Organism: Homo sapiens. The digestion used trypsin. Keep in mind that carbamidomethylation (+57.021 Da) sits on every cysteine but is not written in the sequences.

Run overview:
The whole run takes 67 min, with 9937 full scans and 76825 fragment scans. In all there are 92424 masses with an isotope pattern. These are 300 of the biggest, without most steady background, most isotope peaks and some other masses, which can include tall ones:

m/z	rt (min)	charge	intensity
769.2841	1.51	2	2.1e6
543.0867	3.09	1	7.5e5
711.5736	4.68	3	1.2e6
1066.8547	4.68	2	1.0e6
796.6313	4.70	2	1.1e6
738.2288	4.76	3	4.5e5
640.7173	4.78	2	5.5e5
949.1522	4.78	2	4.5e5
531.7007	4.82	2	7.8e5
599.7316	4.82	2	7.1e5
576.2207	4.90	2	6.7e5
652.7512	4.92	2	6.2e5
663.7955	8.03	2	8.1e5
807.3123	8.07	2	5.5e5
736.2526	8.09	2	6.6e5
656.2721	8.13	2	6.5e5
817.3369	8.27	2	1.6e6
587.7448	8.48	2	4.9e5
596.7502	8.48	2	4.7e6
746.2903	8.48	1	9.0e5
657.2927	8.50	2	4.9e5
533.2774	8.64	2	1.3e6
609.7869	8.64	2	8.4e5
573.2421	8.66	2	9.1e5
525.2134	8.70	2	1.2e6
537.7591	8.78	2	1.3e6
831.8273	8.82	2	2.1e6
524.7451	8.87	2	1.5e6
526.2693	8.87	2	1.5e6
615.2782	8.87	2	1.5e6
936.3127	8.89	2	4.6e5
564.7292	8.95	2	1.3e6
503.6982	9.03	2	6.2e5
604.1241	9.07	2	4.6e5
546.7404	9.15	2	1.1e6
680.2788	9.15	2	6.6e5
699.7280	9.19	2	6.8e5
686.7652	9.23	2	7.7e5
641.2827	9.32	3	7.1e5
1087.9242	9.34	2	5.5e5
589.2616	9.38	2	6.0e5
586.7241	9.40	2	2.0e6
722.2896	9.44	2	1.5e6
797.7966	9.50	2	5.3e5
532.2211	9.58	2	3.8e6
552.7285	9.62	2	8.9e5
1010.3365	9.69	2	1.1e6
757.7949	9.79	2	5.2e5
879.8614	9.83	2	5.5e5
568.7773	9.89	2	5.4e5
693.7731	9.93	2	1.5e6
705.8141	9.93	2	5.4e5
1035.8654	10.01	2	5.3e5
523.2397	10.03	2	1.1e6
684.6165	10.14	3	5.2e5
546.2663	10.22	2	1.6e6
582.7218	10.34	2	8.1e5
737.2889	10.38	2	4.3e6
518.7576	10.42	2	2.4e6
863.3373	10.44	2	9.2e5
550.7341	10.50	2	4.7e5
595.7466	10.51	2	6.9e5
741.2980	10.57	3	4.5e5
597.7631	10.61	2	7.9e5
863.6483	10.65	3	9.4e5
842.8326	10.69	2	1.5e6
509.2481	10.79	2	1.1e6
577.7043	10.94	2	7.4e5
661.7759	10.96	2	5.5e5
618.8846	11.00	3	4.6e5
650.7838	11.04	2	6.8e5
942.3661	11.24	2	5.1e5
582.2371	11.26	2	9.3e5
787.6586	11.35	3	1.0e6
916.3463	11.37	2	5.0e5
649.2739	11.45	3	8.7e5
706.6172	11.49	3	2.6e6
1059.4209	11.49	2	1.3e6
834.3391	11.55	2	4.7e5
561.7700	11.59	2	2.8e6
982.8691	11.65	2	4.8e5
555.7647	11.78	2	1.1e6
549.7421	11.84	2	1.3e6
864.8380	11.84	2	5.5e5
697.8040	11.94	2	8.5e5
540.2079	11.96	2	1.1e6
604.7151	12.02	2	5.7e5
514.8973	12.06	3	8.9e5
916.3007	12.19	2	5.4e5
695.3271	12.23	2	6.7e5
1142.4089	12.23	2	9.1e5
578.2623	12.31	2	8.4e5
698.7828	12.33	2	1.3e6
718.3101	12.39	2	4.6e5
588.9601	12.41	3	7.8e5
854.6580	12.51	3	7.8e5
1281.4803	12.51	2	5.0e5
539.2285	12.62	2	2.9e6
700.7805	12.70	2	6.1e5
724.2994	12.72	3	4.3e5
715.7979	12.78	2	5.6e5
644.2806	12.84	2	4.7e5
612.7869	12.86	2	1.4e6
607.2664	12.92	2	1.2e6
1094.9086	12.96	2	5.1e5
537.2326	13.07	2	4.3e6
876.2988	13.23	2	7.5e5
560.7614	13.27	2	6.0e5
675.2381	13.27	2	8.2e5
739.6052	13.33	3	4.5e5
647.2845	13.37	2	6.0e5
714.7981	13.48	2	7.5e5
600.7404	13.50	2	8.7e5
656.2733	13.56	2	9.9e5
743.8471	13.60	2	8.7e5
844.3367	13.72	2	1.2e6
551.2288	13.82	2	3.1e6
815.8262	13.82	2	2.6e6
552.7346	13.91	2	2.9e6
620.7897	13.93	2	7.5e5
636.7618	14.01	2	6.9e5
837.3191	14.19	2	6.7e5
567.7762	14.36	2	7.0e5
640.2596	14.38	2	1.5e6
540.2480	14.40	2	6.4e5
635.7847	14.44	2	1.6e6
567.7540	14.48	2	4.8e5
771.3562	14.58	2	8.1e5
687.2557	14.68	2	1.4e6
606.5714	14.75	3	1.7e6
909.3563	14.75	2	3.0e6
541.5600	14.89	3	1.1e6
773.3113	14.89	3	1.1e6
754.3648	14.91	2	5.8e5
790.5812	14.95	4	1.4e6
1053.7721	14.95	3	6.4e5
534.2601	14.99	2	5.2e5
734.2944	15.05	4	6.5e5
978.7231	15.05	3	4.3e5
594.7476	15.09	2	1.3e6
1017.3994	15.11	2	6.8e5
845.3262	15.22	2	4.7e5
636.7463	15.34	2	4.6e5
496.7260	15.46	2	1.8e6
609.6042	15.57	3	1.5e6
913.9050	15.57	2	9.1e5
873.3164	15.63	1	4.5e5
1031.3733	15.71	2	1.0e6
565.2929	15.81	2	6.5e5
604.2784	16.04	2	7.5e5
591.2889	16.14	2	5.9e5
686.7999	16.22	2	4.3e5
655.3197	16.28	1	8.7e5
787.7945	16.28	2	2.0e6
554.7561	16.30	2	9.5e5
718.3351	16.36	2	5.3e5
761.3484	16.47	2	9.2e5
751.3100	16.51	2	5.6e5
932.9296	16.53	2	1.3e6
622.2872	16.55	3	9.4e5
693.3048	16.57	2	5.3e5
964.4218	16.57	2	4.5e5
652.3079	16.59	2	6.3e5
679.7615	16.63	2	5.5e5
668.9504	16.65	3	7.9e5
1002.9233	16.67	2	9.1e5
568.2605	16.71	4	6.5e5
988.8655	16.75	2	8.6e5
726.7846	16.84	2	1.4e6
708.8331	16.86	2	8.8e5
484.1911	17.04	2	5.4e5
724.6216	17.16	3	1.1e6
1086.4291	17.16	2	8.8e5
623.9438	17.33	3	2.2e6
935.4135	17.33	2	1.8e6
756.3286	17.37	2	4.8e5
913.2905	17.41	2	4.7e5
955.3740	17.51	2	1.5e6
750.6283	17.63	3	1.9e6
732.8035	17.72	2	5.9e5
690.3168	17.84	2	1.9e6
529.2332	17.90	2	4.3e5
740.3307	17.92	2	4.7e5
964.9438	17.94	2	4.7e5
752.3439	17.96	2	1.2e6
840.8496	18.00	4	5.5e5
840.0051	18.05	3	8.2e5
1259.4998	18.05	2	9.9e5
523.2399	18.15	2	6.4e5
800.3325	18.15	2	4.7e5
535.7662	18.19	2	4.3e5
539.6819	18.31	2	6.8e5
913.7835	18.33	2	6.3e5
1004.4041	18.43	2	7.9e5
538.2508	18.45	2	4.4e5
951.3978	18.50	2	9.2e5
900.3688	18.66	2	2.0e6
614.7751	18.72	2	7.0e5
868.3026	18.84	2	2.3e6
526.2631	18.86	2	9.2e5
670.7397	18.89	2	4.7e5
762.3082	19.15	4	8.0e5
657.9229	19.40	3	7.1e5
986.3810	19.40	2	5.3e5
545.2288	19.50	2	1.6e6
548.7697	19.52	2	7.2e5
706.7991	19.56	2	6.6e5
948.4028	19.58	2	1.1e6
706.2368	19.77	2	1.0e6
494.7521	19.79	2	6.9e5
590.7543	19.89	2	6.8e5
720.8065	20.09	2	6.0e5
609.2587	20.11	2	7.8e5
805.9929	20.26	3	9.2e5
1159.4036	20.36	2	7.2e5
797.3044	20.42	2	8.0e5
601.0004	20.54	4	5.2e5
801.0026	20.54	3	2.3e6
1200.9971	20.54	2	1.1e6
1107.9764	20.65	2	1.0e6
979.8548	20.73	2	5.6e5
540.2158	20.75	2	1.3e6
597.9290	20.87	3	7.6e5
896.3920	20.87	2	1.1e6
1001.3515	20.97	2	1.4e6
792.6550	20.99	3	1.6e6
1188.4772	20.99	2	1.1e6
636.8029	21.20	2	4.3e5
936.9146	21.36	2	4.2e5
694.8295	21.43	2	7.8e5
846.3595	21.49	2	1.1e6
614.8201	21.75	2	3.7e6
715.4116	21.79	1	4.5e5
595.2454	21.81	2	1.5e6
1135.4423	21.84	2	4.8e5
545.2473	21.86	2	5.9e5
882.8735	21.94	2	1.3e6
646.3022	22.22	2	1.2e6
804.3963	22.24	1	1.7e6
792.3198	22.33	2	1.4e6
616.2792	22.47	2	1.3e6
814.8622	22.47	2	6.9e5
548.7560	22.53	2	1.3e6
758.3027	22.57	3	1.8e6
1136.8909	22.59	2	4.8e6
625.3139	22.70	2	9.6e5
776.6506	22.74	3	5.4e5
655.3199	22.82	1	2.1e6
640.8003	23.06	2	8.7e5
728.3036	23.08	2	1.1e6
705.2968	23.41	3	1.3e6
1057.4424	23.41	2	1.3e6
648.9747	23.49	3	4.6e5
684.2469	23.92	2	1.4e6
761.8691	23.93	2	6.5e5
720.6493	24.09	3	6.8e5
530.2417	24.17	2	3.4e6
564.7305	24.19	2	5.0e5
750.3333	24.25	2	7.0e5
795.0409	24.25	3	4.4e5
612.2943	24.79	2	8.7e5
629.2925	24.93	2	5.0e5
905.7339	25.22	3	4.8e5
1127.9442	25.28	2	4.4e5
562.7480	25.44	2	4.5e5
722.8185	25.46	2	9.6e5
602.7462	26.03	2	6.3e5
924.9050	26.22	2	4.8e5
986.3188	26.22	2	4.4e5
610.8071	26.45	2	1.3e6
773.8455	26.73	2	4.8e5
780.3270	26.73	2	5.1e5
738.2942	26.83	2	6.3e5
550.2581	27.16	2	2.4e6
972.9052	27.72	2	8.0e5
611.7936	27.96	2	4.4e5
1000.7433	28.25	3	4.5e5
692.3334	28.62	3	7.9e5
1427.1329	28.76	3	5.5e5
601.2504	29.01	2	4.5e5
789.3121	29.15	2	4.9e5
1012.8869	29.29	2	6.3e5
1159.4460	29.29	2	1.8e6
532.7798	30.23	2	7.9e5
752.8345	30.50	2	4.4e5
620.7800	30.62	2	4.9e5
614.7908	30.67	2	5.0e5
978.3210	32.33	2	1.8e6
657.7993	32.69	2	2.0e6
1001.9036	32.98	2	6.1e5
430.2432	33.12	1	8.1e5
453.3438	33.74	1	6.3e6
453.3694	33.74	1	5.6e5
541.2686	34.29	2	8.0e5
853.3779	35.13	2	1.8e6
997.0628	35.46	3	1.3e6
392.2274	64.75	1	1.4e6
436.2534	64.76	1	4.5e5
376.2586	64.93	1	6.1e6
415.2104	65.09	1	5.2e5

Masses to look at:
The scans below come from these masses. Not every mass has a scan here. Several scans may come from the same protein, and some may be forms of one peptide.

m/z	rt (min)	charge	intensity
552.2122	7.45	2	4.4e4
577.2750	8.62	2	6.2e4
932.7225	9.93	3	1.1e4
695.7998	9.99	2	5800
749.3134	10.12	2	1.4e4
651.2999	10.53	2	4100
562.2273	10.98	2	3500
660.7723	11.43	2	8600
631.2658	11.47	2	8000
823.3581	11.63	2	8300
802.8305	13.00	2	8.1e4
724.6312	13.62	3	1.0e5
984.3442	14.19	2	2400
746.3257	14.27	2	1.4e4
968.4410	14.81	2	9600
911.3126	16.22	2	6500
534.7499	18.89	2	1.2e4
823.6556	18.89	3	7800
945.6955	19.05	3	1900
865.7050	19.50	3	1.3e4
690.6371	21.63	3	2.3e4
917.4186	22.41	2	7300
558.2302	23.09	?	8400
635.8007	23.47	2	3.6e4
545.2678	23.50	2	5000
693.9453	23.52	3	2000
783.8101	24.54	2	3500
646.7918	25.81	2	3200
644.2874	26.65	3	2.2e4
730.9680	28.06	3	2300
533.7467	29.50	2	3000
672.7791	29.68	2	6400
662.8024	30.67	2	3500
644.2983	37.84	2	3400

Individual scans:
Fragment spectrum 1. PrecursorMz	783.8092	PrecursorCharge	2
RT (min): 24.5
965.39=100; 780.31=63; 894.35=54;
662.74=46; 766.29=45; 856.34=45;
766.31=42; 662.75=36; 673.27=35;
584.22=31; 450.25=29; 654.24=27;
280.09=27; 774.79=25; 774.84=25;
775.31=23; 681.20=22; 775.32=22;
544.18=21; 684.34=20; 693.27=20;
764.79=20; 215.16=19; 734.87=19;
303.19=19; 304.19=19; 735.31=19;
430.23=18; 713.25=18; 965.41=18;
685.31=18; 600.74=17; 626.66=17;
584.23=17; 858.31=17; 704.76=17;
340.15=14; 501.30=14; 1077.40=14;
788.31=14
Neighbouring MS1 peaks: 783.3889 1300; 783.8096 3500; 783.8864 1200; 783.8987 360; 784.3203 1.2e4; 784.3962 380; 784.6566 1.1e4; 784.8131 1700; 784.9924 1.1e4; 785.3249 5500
Top hit: EIDDEANSY[Phospho]FQR 99%
Ions assigned: y_7 (965.39) | y_5 (780.31) | y_6 (894.35) | y_10 2+ (662.74) | b_8-H2O (856.34) | b_6 (673.27) | b_5-H2O (584.22) | y_3 (450.25) | y_10-NH3 2+ (654.24) | precursor-NH3 2+ (775.31) | y_4 (693.27) | b_3-H2O (340.15) | y_8-NH3 (1077.40)

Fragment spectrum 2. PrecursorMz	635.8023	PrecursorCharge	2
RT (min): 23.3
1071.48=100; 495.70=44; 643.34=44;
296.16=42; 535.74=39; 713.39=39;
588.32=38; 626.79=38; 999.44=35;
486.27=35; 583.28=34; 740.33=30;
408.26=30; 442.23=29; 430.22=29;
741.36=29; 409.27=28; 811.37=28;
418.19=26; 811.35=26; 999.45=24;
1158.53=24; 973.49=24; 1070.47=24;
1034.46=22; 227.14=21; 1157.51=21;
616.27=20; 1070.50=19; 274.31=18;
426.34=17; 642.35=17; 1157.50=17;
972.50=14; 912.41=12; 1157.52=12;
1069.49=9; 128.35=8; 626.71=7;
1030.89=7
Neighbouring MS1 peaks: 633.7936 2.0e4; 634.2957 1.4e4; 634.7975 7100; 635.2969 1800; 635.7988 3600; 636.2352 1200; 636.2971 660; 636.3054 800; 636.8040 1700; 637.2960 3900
Top hit: LSASTASELS[Phospho]PK 90%; alternatively LSASTAS[Phospho]ELSPK 5%
Same sequence; the site is what is uncertain.
Ions assigned (top candidate): y_10 2+ (535.74) | y_7-H3PO4 (713.39) | precursor-H2O 2+ (626.79) | y_9 (999.44) | y_6 (740.33) | b_5-H2O (442.23) | y_7 (811.37) | y_10 (1070.47) | y_2-NH3 (227.14) | y_11 (1157.51) | y_6-H3PO4 (642.35) | y_10-H3PO4 (972.50) | y_8 (912.41)

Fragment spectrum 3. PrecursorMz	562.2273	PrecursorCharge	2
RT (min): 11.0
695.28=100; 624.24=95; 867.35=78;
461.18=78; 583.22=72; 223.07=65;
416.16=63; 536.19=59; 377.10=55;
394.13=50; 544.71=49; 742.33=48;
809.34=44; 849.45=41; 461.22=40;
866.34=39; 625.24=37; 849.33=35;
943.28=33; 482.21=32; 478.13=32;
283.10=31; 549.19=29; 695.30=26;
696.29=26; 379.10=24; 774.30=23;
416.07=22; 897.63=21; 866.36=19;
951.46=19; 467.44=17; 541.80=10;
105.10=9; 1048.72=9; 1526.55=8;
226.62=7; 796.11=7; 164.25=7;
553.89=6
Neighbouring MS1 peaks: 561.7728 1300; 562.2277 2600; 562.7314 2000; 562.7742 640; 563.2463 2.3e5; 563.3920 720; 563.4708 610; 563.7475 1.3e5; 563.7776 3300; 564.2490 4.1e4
Top hit: EQGNAYY[Phospho]AK 99%
Ions assigned: y_5 (695.28) | y_4 (624.24) | y_3 (461.18) | y_6 (809.34) | y_7 (866.34) | y_7-NH3 (849.33) | b_5-H2O (482.21) | internal-AYY[Phospho] (478.13)

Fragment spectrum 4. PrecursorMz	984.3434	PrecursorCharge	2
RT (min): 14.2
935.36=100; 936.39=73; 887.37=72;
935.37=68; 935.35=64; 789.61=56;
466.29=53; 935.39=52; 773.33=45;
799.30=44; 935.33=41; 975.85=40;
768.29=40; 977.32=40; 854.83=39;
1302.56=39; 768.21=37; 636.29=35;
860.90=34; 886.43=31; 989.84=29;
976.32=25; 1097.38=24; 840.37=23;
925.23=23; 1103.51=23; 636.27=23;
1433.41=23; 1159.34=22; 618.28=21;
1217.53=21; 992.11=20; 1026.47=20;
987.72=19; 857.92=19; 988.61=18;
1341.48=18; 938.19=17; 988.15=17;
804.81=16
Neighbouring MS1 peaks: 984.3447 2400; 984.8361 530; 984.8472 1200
Top hit: GS[Phospho]ET[Phospho]DTDSEIHESASDK 35%; alternatively GSET[Phospho]DT[Phospho]DSEIHESASDK 25%; alternatively GS[Phospho]ETDT[Phospho]DSEIHESASDK 25%
Same sequence; the site is what is uncertain.
Ions assigned (top candidate): precursor-H3PO4 2+ (935.36) | y_7 (773.33) | y_14-NH3 2+ (799.30) | precursor-NH3 2+ (975.85) | b_7-H3PO4 (768.21) | y_6 (636.29) | y_8 (886.43) | b_10-H3PO4 (1097.38) | y_6-H2O (618.28) | y_11 (1217.53)

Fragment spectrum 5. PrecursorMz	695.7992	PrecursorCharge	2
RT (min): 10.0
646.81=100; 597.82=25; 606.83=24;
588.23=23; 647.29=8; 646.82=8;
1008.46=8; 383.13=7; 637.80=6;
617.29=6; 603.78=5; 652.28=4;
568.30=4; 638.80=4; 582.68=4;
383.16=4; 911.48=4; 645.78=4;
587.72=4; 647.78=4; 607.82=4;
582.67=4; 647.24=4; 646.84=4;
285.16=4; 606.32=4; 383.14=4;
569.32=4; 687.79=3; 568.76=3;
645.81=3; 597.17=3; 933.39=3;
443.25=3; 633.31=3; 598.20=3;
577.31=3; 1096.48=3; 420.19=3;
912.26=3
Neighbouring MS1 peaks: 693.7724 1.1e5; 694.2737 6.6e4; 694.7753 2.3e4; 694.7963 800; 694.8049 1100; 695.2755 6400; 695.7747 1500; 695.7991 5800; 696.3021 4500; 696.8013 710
Top hit: SKS[Phospho]PAS[Phospho]VDRQR 90%
Ions assigned: precursor-H3PO4 2+ (646.81) | y_9 2+ (588.23) | y_8 (1008.46) | b_3 (383.13) | y_10 2+ (652.28) | b_3-H3PO4 (285.16)

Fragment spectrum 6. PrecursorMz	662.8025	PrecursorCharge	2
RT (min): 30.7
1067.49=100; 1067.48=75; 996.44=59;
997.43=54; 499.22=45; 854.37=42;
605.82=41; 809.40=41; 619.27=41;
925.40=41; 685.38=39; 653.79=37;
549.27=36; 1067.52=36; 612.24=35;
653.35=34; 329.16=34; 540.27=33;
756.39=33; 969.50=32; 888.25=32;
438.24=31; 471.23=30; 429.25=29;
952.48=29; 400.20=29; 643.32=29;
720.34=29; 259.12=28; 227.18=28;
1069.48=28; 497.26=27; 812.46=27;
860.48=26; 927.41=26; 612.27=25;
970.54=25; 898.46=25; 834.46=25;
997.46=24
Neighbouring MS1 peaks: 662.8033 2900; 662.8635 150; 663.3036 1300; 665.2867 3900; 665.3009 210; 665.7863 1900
Top hit: AWAAALENSS[Phospho]PK 75%; alternatively AWAAALENS[Phospho]SPK 15%
Same sequence; the site is what is uncertain.
Ions assigned (top candidate): y_10 (1067.48) | y_9 (996.44) | y_7 (854.37) | b_8-H2O (809.40) | y_8 (925.40) | precursor-H2O 2+ (653.79) | y_5 (612.24) | b_3 (329.16) | y_7-H3PO4 (756.39) | y_10-H3PO4 (969.50) | b_5 (471.23) | b_4 (400.20) | y_9-H3PO4 (898.46)

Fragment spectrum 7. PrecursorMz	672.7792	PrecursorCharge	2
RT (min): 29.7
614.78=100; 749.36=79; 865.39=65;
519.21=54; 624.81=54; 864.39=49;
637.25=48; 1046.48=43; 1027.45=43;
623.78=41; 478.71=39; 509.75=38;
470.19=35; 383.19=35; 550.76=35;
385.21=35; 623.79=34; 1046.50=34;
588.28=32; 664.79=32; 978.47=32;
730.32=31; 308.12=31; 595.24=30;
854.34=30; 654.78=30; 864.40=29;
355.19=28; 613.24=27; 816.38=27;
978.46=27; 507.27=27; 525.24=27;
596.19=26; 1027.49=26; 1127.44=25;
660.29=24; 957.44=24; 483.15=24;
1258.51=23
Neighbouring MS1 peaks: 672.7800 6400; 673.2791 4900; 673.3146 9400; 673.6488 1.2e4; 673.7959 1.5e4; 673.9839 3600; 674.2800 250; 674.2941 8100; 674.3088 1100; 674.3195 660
Top hit: AES[Phospho]LDDQMLSR 99%
Ions assigned: y_6 (749.36) | y_7 (864.39) | y_10 2+ (637.25) | b_4-H3PO4 (383.19) | precursor-H3PO4 2+ (623.79) | y_9-H3PO4 (1046.50) | y_10-H3PO4 2+ (588.28) | b_6-H3PO4 (613.24) | b_5 (596.19) | y_9-NH3 (1127.44)

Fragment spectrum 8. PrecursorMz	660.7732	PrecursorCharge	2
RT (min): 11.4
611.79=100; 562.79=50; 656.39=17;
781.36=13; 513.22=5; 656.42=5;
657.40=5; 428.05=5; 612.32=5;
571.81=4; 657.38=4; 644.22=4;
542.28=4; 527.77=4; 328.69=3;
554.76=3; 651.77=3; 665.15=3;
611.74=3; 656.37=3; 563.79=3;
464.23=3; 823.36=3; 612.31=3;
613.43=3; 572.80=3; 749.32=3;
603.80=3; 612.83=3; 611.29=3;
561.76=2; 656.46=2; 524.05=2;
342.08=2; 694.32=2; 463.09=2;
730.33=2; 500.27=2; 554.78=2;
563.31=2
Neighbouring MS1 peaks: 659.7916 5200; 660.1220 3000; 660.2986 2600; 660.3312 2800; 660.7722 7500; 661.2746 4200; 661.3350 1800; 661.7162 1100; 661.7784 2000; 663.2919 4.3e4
Top hit: S[Phospho]KS[Phospho]SDPDLRR 50%; alternatively S[Phospho]KSS[Phospho]DPDLRR 40%
Same sequence; the site is what is uncertain.
Ions assigned (top candidate): precursor-H3PO4 2+ (611.79) | y_5 (656.39) | y_8 2+ (513.22) | y_5 2+ (328.69) | b_5 (665.15) | y_8-H3PO4 2+ (464.23) | b_3 (463.09)

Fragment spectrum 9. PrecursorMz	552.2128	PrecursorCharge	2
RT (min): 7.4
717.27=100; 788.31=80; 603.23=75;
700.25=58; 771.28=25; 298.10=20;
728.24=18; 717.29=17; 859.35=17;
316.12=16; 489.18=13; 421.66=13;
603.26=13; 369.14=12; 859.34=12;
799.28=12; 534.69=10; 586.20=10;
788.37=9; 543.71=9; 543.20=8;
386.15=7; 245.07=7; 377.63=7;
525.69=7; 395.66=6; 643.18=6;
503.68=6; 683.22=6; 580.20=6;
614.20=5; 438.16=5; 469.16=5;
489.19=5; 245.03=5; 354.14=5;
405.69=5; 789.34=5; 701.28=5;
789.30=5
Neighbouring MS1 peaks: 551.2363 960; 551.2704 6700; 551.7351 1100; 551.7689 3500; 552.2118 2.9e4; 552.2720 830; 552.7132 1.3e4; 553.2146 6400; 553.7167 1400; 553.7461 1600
Top hit: EDAANNY[Phospho]AR 99%
Ions assigned: y_5 (717.27) | y_6 (788.31) | y_4 (603.23) | y_5-NH3 (700.25) | y_6-NH3 (771.28) | b_3-H2O (298.10) | y_7 (859.35) | b_3 (316.12) | y_3 (489.18) | y_7-NH3 2+ (421.66) | b_4-H2O (369.14) | y_4-NH3 (586.20) | precursor-NH3 2+ (543.71) | precursor-H2O 2+ (543.20) | y_6-NH3 2+ (386.15) | b_2 (245.07)

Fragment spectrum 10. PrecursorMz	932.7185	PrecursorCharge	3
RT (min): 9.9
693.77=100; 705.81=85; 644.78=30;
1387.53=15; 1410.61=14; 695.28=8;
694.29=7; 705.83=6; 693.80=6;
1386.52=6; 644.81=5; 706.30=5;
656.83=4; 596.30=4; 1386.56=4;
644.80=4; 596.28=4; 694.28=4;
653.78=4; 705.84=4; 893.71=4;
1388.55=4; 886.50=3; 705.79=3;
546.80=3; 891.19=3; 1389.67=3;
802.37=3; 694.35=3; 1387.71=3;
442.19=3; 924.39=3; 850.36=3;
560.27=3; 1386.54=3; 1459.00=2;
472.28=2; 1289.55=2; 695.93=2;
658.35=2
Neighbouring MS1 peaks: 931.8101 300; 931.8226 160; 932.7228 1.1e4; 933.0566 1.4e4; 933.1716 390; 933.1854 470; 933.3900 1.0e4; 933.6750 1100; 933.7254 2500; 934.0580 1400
Top hit: unknown

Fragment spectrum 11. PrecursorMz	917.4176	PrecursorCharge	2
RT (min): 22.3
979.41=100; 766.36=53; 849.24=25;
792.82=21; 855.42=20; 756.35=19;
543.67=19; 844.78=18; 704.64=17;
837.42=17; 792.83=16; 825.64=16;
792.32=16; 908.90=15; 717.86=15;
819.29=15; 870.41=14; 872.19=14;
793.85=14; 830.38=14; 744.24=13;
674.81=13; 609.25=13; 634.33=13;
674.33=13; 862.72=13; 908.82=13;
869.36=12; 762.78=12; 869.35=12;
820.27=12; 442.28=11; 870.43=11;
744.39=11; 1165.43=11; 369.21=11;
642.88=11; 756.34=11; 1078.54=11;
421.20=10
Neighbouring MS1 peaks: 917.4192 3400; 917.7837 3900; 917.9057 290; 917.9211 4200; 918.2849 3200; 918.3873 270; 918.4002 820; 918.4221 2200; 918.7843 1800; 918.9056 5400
Top hit: SSQPSPTAVPASDS[Phospho]PPTK 45%; alternatively SSQPSPTAVPAS[Phospho]DSPPTK 10%; alternatively SSQPSPTAVPASDSPPT[Phospho]K 5%
Same sequence; the site is what is uncertain.
Ions assigned (top candidate): y_9 (979.41) | y_15 2+ (766.36) | b_9 (855.42) | b_8 (756.35) | precursor-NH3 2+ (908.90)

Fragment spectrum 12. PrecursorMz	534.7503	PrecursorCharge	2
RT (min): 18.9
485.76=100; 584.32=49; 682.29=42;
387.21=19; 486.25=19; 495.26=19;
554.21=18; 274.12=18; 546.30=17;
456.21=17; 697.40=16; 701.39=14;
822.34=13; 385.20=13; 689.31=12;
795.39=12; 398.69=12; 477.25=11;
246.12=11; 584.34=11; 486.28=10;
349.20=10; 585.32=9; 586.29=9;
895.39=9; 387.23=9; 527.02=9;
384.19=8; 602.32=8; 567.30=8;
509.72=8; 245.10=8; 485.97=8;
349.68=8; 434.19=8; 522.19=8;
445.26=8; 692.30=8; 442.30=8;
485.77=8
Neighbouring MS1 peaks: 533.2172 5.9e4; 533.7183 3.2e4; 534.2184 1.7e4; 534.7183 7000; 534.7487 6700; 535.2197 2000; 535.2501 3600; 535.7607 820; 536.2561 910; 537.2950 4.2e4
Top hit: CLIKS[Phospho]PDR 98%
Ions assigned: precursor-H3PO4 2+ (485.76) | b_5-H3PO4 (584.32) | b_5 (682.29) | b_3 (387.21) | y_4 (554.21) | b_2 (274.12) | y_4-H3PO4 (456.21) | y_6-H3PO4 (697.40) | y_6 (795.39) | a_2 (246.12) | y_6-H3PO4 2+ (349.20)

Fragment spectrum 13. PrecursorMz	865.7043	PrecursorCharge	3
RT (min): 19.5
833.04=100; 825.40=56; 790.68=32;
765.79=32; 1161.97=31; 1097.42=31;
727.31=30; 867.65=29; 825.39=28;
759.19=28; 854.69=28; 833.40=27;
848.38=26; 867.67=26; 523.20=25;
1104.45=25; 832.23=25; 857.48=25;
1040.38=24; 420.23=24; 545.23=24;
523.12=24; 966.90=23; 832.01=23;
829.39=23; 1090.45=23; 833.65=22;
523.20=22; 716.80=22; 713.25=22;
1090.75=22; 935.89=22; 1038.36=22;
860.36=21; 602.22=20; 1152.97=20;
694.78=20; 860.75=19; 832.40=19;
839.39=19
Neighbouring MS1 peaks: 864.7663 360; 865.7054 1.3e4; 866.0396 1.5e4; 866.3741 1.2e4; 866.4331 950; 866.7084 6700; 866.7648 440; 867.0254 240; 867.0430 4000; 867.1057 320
Top hit: KYQEDS[Phospho]DPERSDYEEQQLQK 35%; alternatively KY[Phospho]QEDSDPERSDYEEQQLQK 25%
Same sequence; the site is what is uncertain.
Ions assigned (top candidate): precursor-H3PO4 3+ (833.04) | y_13 2+ (825.40) | b_12 2+ (765.79) | b_17 2+ (1104.45) | b_16 2+ (1040.38) | b_12-H3PO4 2+ (716.80)

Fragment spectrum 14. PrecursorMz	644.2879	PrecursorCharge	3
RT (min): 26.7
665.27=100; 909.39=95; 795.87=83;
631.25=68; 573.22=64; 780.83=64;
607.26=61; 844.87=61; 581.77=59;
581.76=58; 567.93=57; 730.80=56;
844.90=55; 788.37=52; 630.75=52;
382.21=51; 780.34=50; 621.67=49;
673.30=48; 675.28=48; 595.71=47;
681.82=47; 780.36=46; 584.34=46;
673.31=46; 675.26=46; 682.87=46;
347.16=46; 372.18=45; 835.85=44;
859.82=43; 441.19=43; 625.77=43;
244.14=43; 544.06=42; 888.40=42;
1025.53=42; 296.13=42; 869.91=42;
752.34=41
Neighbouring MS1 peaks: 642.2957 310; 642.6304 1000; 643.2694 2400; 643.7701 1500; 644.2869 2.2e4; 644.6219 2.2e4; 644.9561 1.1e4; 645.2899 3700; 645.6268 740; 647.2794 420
Top hit: IEEVLSPEGS[Phospho]PSKS[Phospho]PSK 40%; alternatively IEEVLSPEGSPSKS[Phospho]PS[Phospho]K 15%; alternatively IEEVLSPEGSPS[Phospho]KS[Phospho]PSK 10%; alternatively IEEVLSPEGS[Phospho]PS[Phospho]KSPSK 10%
Same sequence; the site is what is uncertain.
Ions assigned (top candidate): y_12-H2O 2+ (665.27) | y_16 2+ (909.39) | y_15-H3PO4 2+ (795.87) | y_11 2+ iso1 (631.25) | y_10-H2O 2+ (573.22) | y_15 2+ (844.87) | y_11-H3PO4 2+ (581.76) | y_13 2+ (730.80) | y_11 2+ (630.75) | y_14 2+ (780.34) | y_13-H3PO4 2+ (681.82) | b_5 (584.34) | b_3 (372.18) | y_15-H2O 2+ (835.85)

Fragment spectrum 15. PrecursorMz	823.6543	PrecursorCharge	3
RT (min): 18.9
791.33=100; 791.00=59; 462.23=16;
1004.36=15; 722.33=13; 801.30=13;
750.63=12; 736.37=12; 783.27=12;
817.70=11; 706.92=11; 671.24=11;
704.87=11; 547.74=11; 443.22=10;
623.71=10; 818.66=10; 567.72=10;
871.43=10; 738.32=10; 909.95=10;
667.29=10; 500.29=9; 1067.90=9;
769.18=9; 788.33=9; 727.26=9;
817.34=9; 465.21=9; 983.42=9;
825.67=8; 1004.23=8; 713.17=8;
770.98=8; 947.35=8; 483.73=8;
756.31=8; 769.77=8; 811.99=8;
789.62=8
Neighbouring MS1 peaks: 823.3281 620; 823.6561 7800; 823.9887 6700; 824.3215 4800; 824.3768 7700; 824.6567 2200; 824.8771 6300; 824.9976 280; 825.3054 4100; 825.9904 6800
Top hit: YGLQDSDEEEEEHPS[Phospho]KTS[Phospho]TK 15%; alternatively YGLQDS[Phospho]DEEEEEHPS[Phospho]KTSTK 10%; alternatively YGLQDS[Phospho]DEEEEEHPSKTS[Phospho]TK 5%; alternatively YGLQDSDEEEEEHPS[Phospho]KT[Phospho]STK 5%
Same sequence; the site is what is uncertain.
Ions assigned (top candidate): precursor-H3PO4 3+ iso1 (791.33) | precursor-H3PO4 3+ (791.00) | b_4 (462.23) | y_16 2+ (1004.36)

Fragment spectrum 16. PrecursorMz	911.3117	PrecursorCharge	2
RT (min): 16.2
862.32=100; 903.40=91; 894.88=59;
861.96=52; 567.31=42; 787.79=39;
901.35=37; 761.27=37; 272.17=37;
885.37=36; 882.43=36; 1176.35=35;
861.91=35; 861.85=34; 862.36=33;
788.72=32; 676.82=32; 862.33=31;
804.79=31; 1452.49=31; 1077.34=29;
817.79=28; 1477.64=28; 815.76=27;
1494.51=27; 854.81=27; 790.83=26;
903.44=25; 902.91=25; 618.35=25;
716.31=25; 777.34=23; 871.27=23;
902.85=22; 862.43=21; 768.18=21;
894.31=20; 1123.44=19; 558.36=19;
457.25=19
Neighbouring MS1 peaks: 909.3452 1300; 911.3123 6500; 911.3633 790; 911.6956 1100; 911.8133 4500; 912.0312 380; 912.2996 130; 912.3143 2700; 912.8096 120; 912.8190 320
Top hit: GDQCCYSHS[Phospho]PPT[Phospho]PR 85%
Ions assigned: precursor-H3PO4 2+ (862.32) | y_11 2+ (761.27) | y_2 (272.17) | b_12-H3PO4 (1452.49) | b_9-H3PO4 (1077.34) | y_6-H3PO4 (716.31) | b_7 (871.27)

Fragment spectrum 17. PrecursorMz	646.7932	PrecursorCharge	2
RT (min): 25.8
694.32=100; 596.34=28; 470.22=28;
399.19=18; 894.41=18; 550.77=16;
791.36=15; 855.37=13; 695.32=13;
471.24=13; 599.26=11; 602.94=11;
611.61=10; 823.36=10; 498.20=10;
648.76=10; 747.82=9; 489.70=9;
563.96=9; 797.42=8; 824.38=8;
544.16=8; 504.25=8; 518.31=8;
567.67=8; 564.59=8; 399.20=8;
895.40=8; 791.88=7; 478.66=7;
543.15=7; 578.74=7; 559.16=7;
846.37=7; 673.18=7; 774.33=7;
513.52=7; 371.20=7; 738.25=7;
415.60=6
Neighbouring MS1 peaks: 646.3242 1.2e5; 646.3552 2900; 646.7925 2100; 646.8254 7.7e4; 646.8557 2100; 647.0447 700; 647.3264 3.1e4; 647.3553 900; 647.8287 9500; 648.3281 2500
Top hit: [Gln->pyro-Glu]-QSSLAEPVS[Phospho]PSK 60%; alternatively [Gln->pyro-Glu]-QSSLAEPVSPS[Phospho]K 30%
Same sequence; the site is what is uncertain.
Ions assigned (top candidate): y_6 (694.32) | y_6-H3PO4 (596.34) | b_5 (470.22) | b_4 (399.19) | y_8 (894.41) | b_6 (599.26) | y_7 (823.36)

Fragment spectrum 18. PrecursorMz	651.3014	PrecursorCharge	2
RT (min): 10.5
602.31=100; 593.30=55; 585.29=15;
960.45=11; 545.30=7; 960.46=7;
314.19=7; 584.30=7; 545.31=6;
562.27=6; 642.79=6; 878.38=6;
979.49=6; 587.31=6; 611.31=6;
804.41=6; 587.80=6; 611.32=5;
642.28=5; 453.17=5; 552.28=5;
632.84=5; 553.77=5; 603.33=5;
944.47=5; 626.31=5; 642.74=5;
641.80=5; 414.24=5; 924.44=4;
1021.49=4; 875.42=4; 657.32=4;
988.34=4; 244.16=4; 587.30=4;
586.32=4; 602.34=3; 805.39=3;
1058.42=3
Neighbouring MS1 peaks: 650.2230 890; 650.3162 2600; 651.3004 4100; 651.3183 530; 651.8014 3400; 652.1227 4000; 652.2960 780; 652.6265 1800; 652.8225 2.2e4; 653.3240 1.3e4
Top hit: RKEENFS[Phospho]SPK 50%; alternatively RKEENFSS[Phospho]PK 40%
Same sequence; the site is what is uncertain.
Ions assigned (top candidate): precursor-H3PO4 2+ (602.31) | b_8-H3PO4 (960.45) | precursor-H2O 2+ (642.28) | b_3 (414.24) | b_5 (657.32) | y_2 (244.16) | b_8 (1058.42)

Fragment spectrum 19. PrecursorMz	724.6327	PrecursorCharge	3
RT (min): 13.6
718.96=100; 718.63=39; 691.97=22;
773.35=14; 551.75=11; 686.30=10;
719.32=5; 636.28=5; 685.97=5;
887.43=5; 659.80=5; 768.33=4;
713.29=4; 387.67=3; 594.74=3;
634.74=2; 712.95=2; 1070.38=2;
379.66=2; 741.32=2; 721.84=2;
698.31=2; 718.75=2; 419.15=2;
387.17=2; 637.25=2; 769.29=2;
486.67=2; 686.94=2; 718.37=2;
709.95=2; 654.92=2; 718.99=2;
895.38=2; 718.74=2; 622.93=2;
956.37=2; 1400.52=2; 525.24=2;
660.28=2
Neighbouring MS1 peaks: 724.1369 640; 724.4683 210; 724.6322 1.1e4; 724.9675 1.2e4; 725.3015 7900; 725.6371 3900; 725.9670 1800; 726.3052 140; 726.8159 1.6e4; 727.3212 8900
Top hit: QRGS[Phospho]ETDTDSEIHESASDK 65%; alternatively QRGSET[Phospho]DTDSEIHESASDK 20%
Same sequence; the site is what is uncertain.
Ions assigned (top candidate): precursor-NH3 3+ (718.96) | precursor-H2O 3+ (718.63) | precursor-H3PO4 3+ (691.97) | y_7 (773.35) | y_10 2+ (551.75) | y_6 (636.28) | y_12 2+ (659.80) | b_11-H3PO4 2+ (594.74) | b_11-H2O 2+ (634.74) | b_9 (1070.38) | b_7-NH3 2+ (419.15) | y_7 2+ (387.17) | y_17-H3PO4 2+ (895.38)

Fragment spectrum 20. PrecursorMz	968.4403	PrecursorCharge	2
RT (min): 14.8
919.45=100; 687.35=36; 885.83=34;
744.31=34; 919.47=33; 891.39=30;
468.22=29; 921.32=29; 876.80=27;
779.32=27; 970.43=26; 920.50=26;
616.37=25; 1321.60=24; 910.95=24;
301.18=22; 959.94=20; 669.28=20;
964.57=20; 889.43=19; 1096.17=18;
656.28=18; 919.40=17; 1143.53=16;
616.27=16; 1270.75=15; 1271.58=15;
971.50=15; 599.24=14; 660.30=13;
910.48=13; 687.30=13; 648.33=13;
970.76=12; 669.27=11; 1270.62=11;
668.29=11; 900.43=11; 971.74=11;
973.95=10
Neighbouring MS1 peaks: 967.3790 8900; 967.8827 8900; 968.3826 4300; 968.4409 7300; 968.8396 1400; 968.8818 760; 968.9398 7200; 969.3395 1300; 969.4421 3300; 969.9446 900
Top hit: VGEQDSAPTQEKPTS[Phospho]PGK 50%
Ions assigned: precursor-H3PO4 2+ (919.45) | y_3 (301.18) | precursor-NH3 2+ (959.94) | b_7-H2O (669.28) | b_6-NH3 (599.24) | b_7 (687.30)

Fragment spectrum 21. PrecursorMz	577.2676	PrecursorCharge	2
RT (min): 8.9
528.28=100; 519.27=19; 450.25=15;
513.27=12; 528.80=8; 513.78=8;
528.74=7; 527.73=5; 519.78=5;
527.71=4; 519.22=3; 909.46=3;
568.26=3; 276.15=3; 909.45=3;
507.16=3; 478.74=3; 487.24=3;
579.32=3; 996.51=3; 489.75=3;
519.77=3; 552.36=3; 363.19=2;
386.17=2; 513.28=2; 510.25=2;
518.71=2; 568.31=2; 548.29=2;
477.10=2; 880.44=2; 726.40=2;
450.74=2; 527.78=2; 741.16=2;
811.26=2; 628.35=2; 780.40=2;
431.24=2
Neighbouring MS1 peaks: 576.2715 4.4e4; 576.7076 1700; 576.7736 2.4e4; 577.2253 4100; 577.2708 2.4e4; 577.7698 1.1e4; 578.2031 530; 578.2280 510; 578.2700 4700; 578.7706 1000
Top hit: SS[Phospho]PVRPSSEK 55%; alternatively S[Phospho]SPVRPSSEK 30%
Same sequence; the site is what is uncertain.
Ions assigned (top candidate): precursor-H3PO4 2+ (528.28) | y_8 2+ (450.25) | precursor-H2O 2+ (568.26) | y_2 (276.15) | b_9-H3PO4 (909.45) | y_3 (363.19) | b_8-H3PO4 (780.40)

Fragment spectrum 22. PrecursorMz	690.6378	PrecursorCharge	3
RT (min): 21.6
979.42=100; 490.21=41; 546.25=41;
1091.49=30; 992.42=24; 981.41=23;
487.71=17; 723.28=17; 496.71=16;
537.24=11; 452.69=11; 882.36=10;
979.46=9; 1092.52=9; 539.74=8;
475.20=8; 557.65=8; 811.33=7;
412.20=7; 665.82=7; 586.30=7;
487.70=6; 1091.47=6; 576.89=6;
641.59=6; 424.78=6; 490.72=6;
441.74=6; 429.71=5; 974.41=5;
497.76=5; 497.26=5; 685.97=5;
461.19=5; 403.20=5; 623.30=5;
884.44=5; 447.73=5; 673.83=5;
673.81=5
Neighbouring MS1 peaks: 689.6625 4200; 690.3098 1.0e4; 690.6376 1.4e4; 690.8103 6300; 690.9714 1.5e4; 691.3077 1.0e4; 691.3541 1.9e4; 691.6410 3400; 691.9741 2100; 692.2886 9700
Top hit: RSSQPS[Phospho]PTAVPASDS[Phospho]PPTK 60%; alternatively RSSQPS[Phospho]PTAVPASDSPPT[Phospho]K 5%; alternatively RSSQPS[Phospho]PTAVPAS[Phospho]DSPPTK 5%; alternatively RSS[Phospho]QPSPTAVPASDS[Phospho]PPTK 5%
Same sequence; the site is what is uncertain.
Ions assigned (top candidate): y_9 (979.42) | y_9 2+ (490.21) | b_10 2+ (546.25) | b_10 (1091.49) | b_9 (992.42) | b_9-H2O 2+ (487.71) | b_6 (723.28) | b_9 2+ (496.71) | b_10-H2O 2+ (537.24) | b_8-NH3 2+ (452.69) | y_8 (882.36) | y_10 2+ (539.74) | y_7 (811.33) | b_8-H3PO4 2+ (412.20) | b_9-H2O (974.41) | b_10-H3PO4 2+ iso1 (497.76) | b_10-H3PO4 2+ (497.26) | b_8 2+ (461.19) | b_9-H3PO4 2+ (447.73) | b_13 2+ (673.81)

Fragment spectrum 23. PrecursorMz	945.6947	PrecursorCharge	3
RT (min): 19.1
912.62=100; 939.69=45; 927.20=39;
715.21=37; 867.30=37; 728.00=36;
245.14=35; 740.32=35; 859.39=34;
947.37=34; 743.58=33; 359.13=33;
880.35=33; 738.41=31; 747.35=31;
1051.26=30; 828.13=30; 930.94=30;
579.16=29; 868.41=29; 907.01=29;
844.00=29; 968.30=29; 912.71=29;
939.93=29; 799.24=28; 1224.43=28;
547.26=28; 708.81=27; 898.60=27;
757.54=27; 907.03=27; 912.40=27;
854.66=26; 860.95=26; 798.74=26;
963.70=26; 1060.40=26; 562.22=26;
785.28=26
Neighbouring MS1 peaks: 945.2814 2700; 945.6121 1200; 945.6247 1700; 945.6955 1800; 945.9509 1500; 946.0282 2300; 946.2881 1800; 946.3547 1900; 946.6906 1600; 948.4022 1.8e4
Top hit: EAAAES[Phospho]DRELNEDDSTDCDDDVQR 35%; alternatively EAAAESDRELNEDDS[Phospho]TDCDDDVQR 15%; alternatively EAAAESDRELNEDDST[Phospho]DCDDDVQR 10%
Same sequence; the site is what is uncertain.
Ions assigned (top candidate): precursor-H2O 3+ (939.69) | y_9 2+ (562.22) | y_13 2+ (785.28)

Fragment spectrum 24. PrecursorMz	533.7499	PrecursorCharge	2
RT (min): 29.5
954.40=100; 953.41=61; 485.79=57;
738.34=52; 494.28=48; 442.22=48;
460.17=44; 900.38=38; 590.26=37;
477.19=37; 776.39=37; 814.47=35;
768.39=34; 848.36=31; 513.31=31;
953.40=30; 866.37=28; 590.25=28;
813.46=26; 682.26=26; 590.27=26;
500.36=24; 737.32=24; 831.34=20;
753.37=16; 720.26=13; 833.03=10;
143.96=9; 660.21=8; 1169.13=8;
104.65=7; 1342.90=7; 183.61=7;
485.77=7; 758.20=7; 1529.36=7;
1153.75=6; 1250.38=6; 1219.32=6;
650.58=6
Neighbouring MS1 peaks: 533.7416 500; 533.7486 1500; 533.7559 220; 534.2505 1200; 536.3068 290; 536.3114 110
Top hit: LSEFIY[Phospho]SK 65%; alternatively LSEFIYS[Phospho]K 25%
Same sequence; the site is what is uncertain.
Ions assigned (top candidate): y_4 (590.26) | y_6-H2O (848.36) | y_7 (953.40) | y_6 (866.37) | y_5 (737.32)

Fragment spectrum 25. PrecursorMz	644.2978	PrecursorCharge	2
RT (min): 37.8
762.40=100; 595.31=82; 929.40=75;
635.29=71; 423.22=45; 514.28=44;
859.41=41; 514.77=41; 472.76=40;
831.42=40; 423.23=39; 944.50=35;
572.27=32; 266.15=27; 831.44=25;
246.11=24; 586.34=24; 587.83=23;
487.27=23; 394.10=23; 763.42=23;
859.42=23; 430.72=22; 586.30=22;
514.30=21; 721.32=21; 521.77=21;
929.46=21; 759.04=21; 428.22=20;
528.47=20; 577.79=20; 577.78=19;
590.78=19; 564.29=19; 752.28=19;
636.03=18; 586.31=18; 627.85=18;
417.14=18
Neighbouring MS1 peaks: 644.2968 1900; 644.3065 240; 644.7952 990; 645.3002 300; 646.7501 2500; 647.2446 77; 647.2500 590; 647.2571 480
Top hit: SGTLS[Phospho]PEIFEK 99%
Ions assigned: y_6 (762.40) | precursor-H3PO4 2+ (595.31) | y_7 (929.40) | precursor-H2O 2+ (635.29) | y_8-H3PO4 2+ (472.76) | y_7-H3PO4 (831.42) | y_3 (423.23) | y_8-H3PO4 (944.50) | y_9 2+ (572.27) | b_3 (246.11) | b_7 (752.28)

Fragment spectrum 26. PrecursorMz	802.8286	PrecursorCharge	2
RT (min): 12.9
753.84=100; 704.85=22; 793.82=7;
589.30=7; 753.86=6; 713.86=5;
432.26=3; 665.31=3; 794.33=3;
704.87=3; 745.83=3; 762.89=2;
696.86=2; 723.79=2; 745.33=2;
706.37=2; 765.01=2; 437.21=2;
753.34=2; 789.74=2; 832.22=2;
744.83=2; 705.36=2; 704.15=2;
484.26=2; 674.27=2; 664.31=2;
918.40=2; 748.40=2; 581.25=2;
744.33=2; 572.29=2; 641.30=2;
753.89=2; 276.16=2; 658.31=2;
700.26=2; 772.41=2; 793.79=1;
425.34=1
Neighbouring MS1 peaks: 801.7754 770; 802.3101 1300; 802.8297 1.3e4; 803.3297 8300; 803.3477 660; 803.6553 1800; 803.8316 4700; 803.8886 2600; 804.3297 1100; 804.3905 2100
Top hit: ASVS[Phospho]GPNS[Phospho]PSETRR 15%; alternatively ASVSGPNS[Phospho]PS[Phospho]ETRR 15%; alternatively ASVS[Phospho]GPNSPS[Phospho]ETRR 10%
Same sequence; the site is what is uncertain.
Ions assigned (top candidate): precursor-H3PO4 2+ (753.84) | precursor-H2O 2+ (793.82) | y_3 (432.26) | y_12 2+ (723.79)

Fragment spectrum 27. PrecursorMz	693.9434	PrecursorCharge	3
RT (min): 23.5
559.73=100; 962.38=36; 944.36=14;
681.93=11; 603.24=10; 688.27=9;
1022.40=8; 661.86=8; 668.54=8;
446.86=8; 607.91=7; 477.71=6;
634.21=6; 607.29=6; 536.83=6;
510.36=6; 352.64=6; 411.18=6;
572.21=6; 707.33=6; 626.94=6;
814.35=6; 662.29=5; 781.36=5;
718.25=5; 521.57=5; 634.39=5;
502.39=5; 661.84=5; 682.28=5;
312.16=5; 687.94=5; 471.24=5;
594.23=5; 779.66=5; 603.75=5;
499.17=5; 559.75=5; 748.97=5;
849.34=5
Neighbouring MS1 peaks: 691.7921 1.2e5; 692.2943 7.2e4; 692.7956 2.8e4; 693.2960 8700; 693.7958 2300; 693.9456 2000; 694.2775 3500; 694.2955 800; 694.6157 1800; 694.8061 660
Top hit: EESRDEESPY[Phospho]ATSLYHS 55%
Ions assigned: y_9 2+ (559.73) | b_8 (962.38) | b_8-H2O (944.36) | y_10 2+ (603.24) | precursor-NH3 3+ (688.27) | y_15 3+ (607.91) | y_6 (707.33) | precursor-H2O 3+ (687.94) | y_10-H2O 2+ (594.23)

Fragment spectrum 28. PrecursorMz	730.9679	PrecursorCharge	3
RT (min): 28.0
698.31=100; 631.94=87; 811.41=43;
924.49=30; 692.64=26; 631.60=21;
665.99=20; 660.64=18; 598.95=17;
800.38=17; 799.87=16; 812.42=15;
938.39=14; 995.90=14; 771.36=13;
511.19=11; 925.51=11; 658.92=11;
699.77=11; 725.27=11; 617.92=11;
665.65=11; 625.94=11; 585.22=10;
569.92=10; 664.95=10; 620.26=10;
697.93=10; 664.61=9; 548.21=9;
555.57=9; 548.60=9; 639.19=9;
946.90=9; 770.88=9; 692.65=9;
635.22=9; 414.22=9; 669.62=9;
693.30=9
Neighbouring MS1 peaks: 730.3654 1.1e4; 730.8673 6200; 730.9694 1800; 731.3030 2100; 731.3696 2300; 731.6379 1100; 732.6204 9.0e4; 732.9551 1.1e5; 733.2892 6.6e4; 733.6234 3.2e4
Top hit: SLS[Phospho]QGSTNS[Phospho]NMLDVQGGAHK 15%; alternatively SLSQGS[Phospho]TNS[Phospho]NMLDVQGGAHK 15%; alternatively SLS[Phospho]QGS[Phospho]TNSNMLDVQGGAHK 10%; alternatively SLS[Phospho]QGST[Phospho]NSNMLDVQGGAHK 5%
Same sequence; the site is what is uncertain.
Ions assigned (top candidate): precursor-H3PO4 3+ (698.31) | y_8 (811.41) | y_9 (924.49) | y_18 2+ (995.90) | y_18-H3PO4 2+ (946.90)

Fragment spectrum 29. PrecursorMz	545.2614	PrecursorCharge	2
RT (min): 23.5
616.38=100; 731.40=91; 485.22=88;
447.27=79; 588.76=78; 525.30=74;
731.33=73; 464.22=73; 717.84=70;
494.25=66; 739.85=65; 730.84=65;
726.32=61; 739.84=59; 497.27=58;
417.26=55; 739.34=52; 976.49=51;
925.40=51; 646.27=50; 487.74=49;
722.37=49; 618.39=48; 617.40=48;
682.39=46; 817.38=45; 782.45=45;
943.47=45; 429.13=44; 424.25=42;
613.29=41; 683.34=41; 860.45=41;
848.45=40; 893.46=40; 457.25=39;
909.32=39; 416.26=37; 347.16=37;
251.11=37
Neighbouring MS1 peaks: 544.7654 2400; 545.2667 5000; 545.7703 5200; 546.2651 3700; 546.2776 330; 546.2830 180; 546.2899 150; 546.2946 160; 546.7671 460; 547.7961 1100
Top hit: DNEDSILQR 90%
Ions assigned: y_5 (616.38) | y_6 (731.40) | y_8 2+ (487.74) | y_7 (860.45) | y_3 (416.26)

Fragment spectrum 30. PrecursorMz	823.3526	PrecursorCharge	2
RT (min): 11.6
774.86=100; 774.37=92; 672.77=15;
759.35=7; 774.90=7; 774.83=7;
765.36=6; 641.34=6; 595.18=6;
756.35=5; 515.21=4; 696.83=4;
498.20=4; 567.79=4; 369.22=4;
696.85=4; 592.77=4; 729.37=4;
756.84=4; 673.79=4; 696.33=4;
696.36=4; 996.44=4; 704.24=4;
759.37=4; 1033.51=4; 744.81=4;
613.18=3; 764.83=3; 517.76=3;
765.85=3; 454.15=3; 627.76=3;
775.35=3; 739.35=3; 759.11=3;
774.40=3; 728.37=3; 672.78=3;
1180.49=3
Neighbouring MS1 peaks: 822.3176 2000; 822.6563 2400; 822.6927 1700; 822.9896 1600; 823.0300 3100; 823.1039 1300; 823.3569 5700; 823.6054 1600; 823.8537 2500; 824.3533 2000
Top hit: S[Phospho]SQETPAHSSGQPPR 65%; alternatively SS[Phospho]QETPAHSSGQPPR 20%
Same sequence; the site is what is uncertain.
Ions assigned (top candidate): precursor-H3PO4 2+ iso1 (774.86) | precursor-H3PO4 2+ (774.37) | y_6 (641.34) | b_5-H2O (595.18) | b_5-H3PO4 (515.21) | y_11 2+ (567.79) | y_3 (369.22) | y_13 2+ (696.33) | y_10 (1033.51) | b_5 (613.18) | y_7 (728.37)

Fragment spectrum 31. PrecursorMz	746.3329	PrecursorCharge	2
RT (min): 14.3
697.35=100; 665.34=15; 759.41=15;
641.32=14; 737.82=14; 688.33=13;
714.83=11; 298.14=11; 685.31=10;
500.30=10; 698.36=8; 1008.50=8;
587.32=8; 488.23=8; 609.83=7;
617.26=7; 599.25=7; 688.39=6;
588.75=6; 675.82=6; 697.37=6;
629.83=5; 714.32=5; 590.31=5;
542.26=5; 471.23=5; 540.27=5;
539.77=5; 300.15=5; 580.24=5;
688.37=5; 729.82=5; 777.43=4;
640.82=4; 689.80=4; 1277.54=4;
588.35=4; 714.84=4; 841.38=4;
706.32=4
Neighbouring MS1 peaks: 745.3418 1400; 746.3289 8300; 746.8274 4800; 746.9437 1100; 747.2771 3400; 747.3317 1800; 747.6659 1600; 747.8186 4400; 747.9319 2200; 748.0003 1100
Top hit: [Acetyl]-ATTATM[Oxidation]ATSGS[Phospho]ARK 80%; alternatively [Acetyl]-ATTATM[Oxidation]ATS[Phospho]GSARK 15%
Same sequence; the site is what is uncertain.
Ions assigned (top candidate): precursor-H3PO4 2+ (697.35) | y_8-H3PO4 (759.41) | precursor-NH3 2+ (737.82) | b_3-H2O (298.14) | y_6 (685.31) | y_5-H3PO4 (500.30) | y_6-H3PO4 (587.32) | b_5 (488.23) | b_6-H2O (617.26) | y_11 2+ (588.75) | y_11-H3PO4 2+ (539.77) | y_11-NH3 2+ (580.24) | y_7-H3PO4 (688.37) | y_13-H3PO4 2+ (640.82) | y_13 2+ (689.80) | y_12 (1277.54) | b_7 (706.32)

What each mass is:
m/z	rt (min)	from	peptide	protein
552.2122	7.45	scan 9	EDAANNY[Phospho]AR	TUBA1B (or a close relative)
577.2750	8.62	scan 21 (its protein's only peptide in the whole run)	SS[Phospho]PVRPSSEK (site uncertain)	KDM5B (rests on one peptide)
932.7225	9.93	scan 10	no label	-
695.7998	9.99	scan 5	SKS[Phospho]PAS[Phospho]VDRQR	SRSF5
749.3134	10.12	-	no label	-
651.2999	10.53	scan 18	RKEENFS[Phospho]SPK (site uncertain)	SMC6
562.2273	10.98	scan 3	EQGNAYY[Phospho]AK	DNAJC7
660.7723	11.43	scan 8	S[Phospho]KS[Phospho]SDPDLRR (site uncertain)	ZFC3H1
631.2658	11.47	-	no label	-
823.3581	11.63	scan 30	S[Phospho]SQETPAHSSGQPPR (site uncertain)	SMARCAL1
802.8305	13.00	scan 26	ASVS[Phospho]GPNS[Phospho]PSETRR (only a guess)	MID1, if the peptide is right
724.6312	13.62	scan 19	QRGS[Phospho]ETDTDSEIHESASDK (site uncertain)	PRRC2C
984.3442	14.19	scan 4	GS[Phospho]ET[Phospho]DTDSEIHESASDK (site uncertain)	PRRC2C
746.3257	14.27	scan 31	[Acetyl]-ATTATM[Oxidation]ATSGS[Phospho]ARK (site uncertain)	EIF4A3
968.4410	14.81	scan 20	VGEQDSAPTQEKPTS[Phospho]PGK (uncertain)	SORBS1 (or a close relative), if the peptide is right
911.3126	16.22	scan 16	GDQCCYSHS[Phospho]PPT[Phospho]PR	TRMT1
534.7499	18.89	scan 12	CLIKS[Phospho]PDR	NUP98
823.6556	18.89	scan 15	YGLQDSDEEEEEHPS[Phospho]KTS[Phospho]TK (only a guess)	NUP98, if the peptide is right
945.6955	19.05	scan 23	EAAAES[Phospho]DRELNEDDSTDCDDDVQR (only a guess)	RNF139, if the peptide is right
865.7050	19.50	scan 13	KYQEDS[Phospho]DPERSDYEEQQLQK (only a guess)	ALKBH5, if the peptide is right
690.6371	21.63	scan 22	RSSQPS[Phospho]PTAVPASDS[Phospho]PPTK (uncertain)	MAP7D1, if the peptide is right
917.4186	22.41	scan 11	SSQPSPTAVPASDS[Phospho]PPTK (only a guess)	MAP7D1, if the peptide is right
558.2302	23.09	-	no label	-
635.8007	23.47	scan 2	LSASTASELS[Phospho]PK (site uncertain)	MAP7D1
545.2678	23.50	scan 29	DNEDSILQR	RAPGEF6
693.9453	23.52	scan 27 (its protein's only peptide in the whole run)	EESRDEESPY[Phospho]ATSLYHS (uncertain)	LYSMD2, if the peptide is right (rests on one peptide)
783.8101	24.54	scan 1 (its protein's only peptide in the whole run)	EIDDEANSY[Phospho]FQR	CNOT1 (rests on one peptide)
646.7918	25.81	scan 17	[Gln->pyro-Glu]-QSSLAEPVS[Phospho]PSK (site uncertain)	AKAP10
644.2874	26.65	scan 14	IEEVLSPEGS[Phospho]PSKS[Phospho]PSK (only a guess)	ADD3, if the peptide is right
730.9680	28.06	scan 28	SLS[Phospho]QGSTNS[Phospho]NMLDVQGGAHK (only a guess)	RAPGEF6, if the peptide is right
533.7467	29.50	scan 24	LSEFIY[Phospho]SK (site uncertain)	TASOR
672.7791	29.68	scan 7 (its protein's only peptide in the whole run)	AES[Phospho]LDDQMLSR	FGD6 (rests on one peptide)
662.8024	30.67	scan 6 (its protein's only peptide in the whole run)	AWAAALENSS[Phospho]PK (site uncertain)	PPRC1 (rests on one peptide)
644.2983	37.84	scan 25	SGTLS[Phospho]PEIFEK	REV3L

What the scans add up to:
- Scans 4 and 19: 2 peptides of Protein PRRC2C (PRRC2C, Q9Y520). These scans cover residues 1260-1278 of its 2896 residues.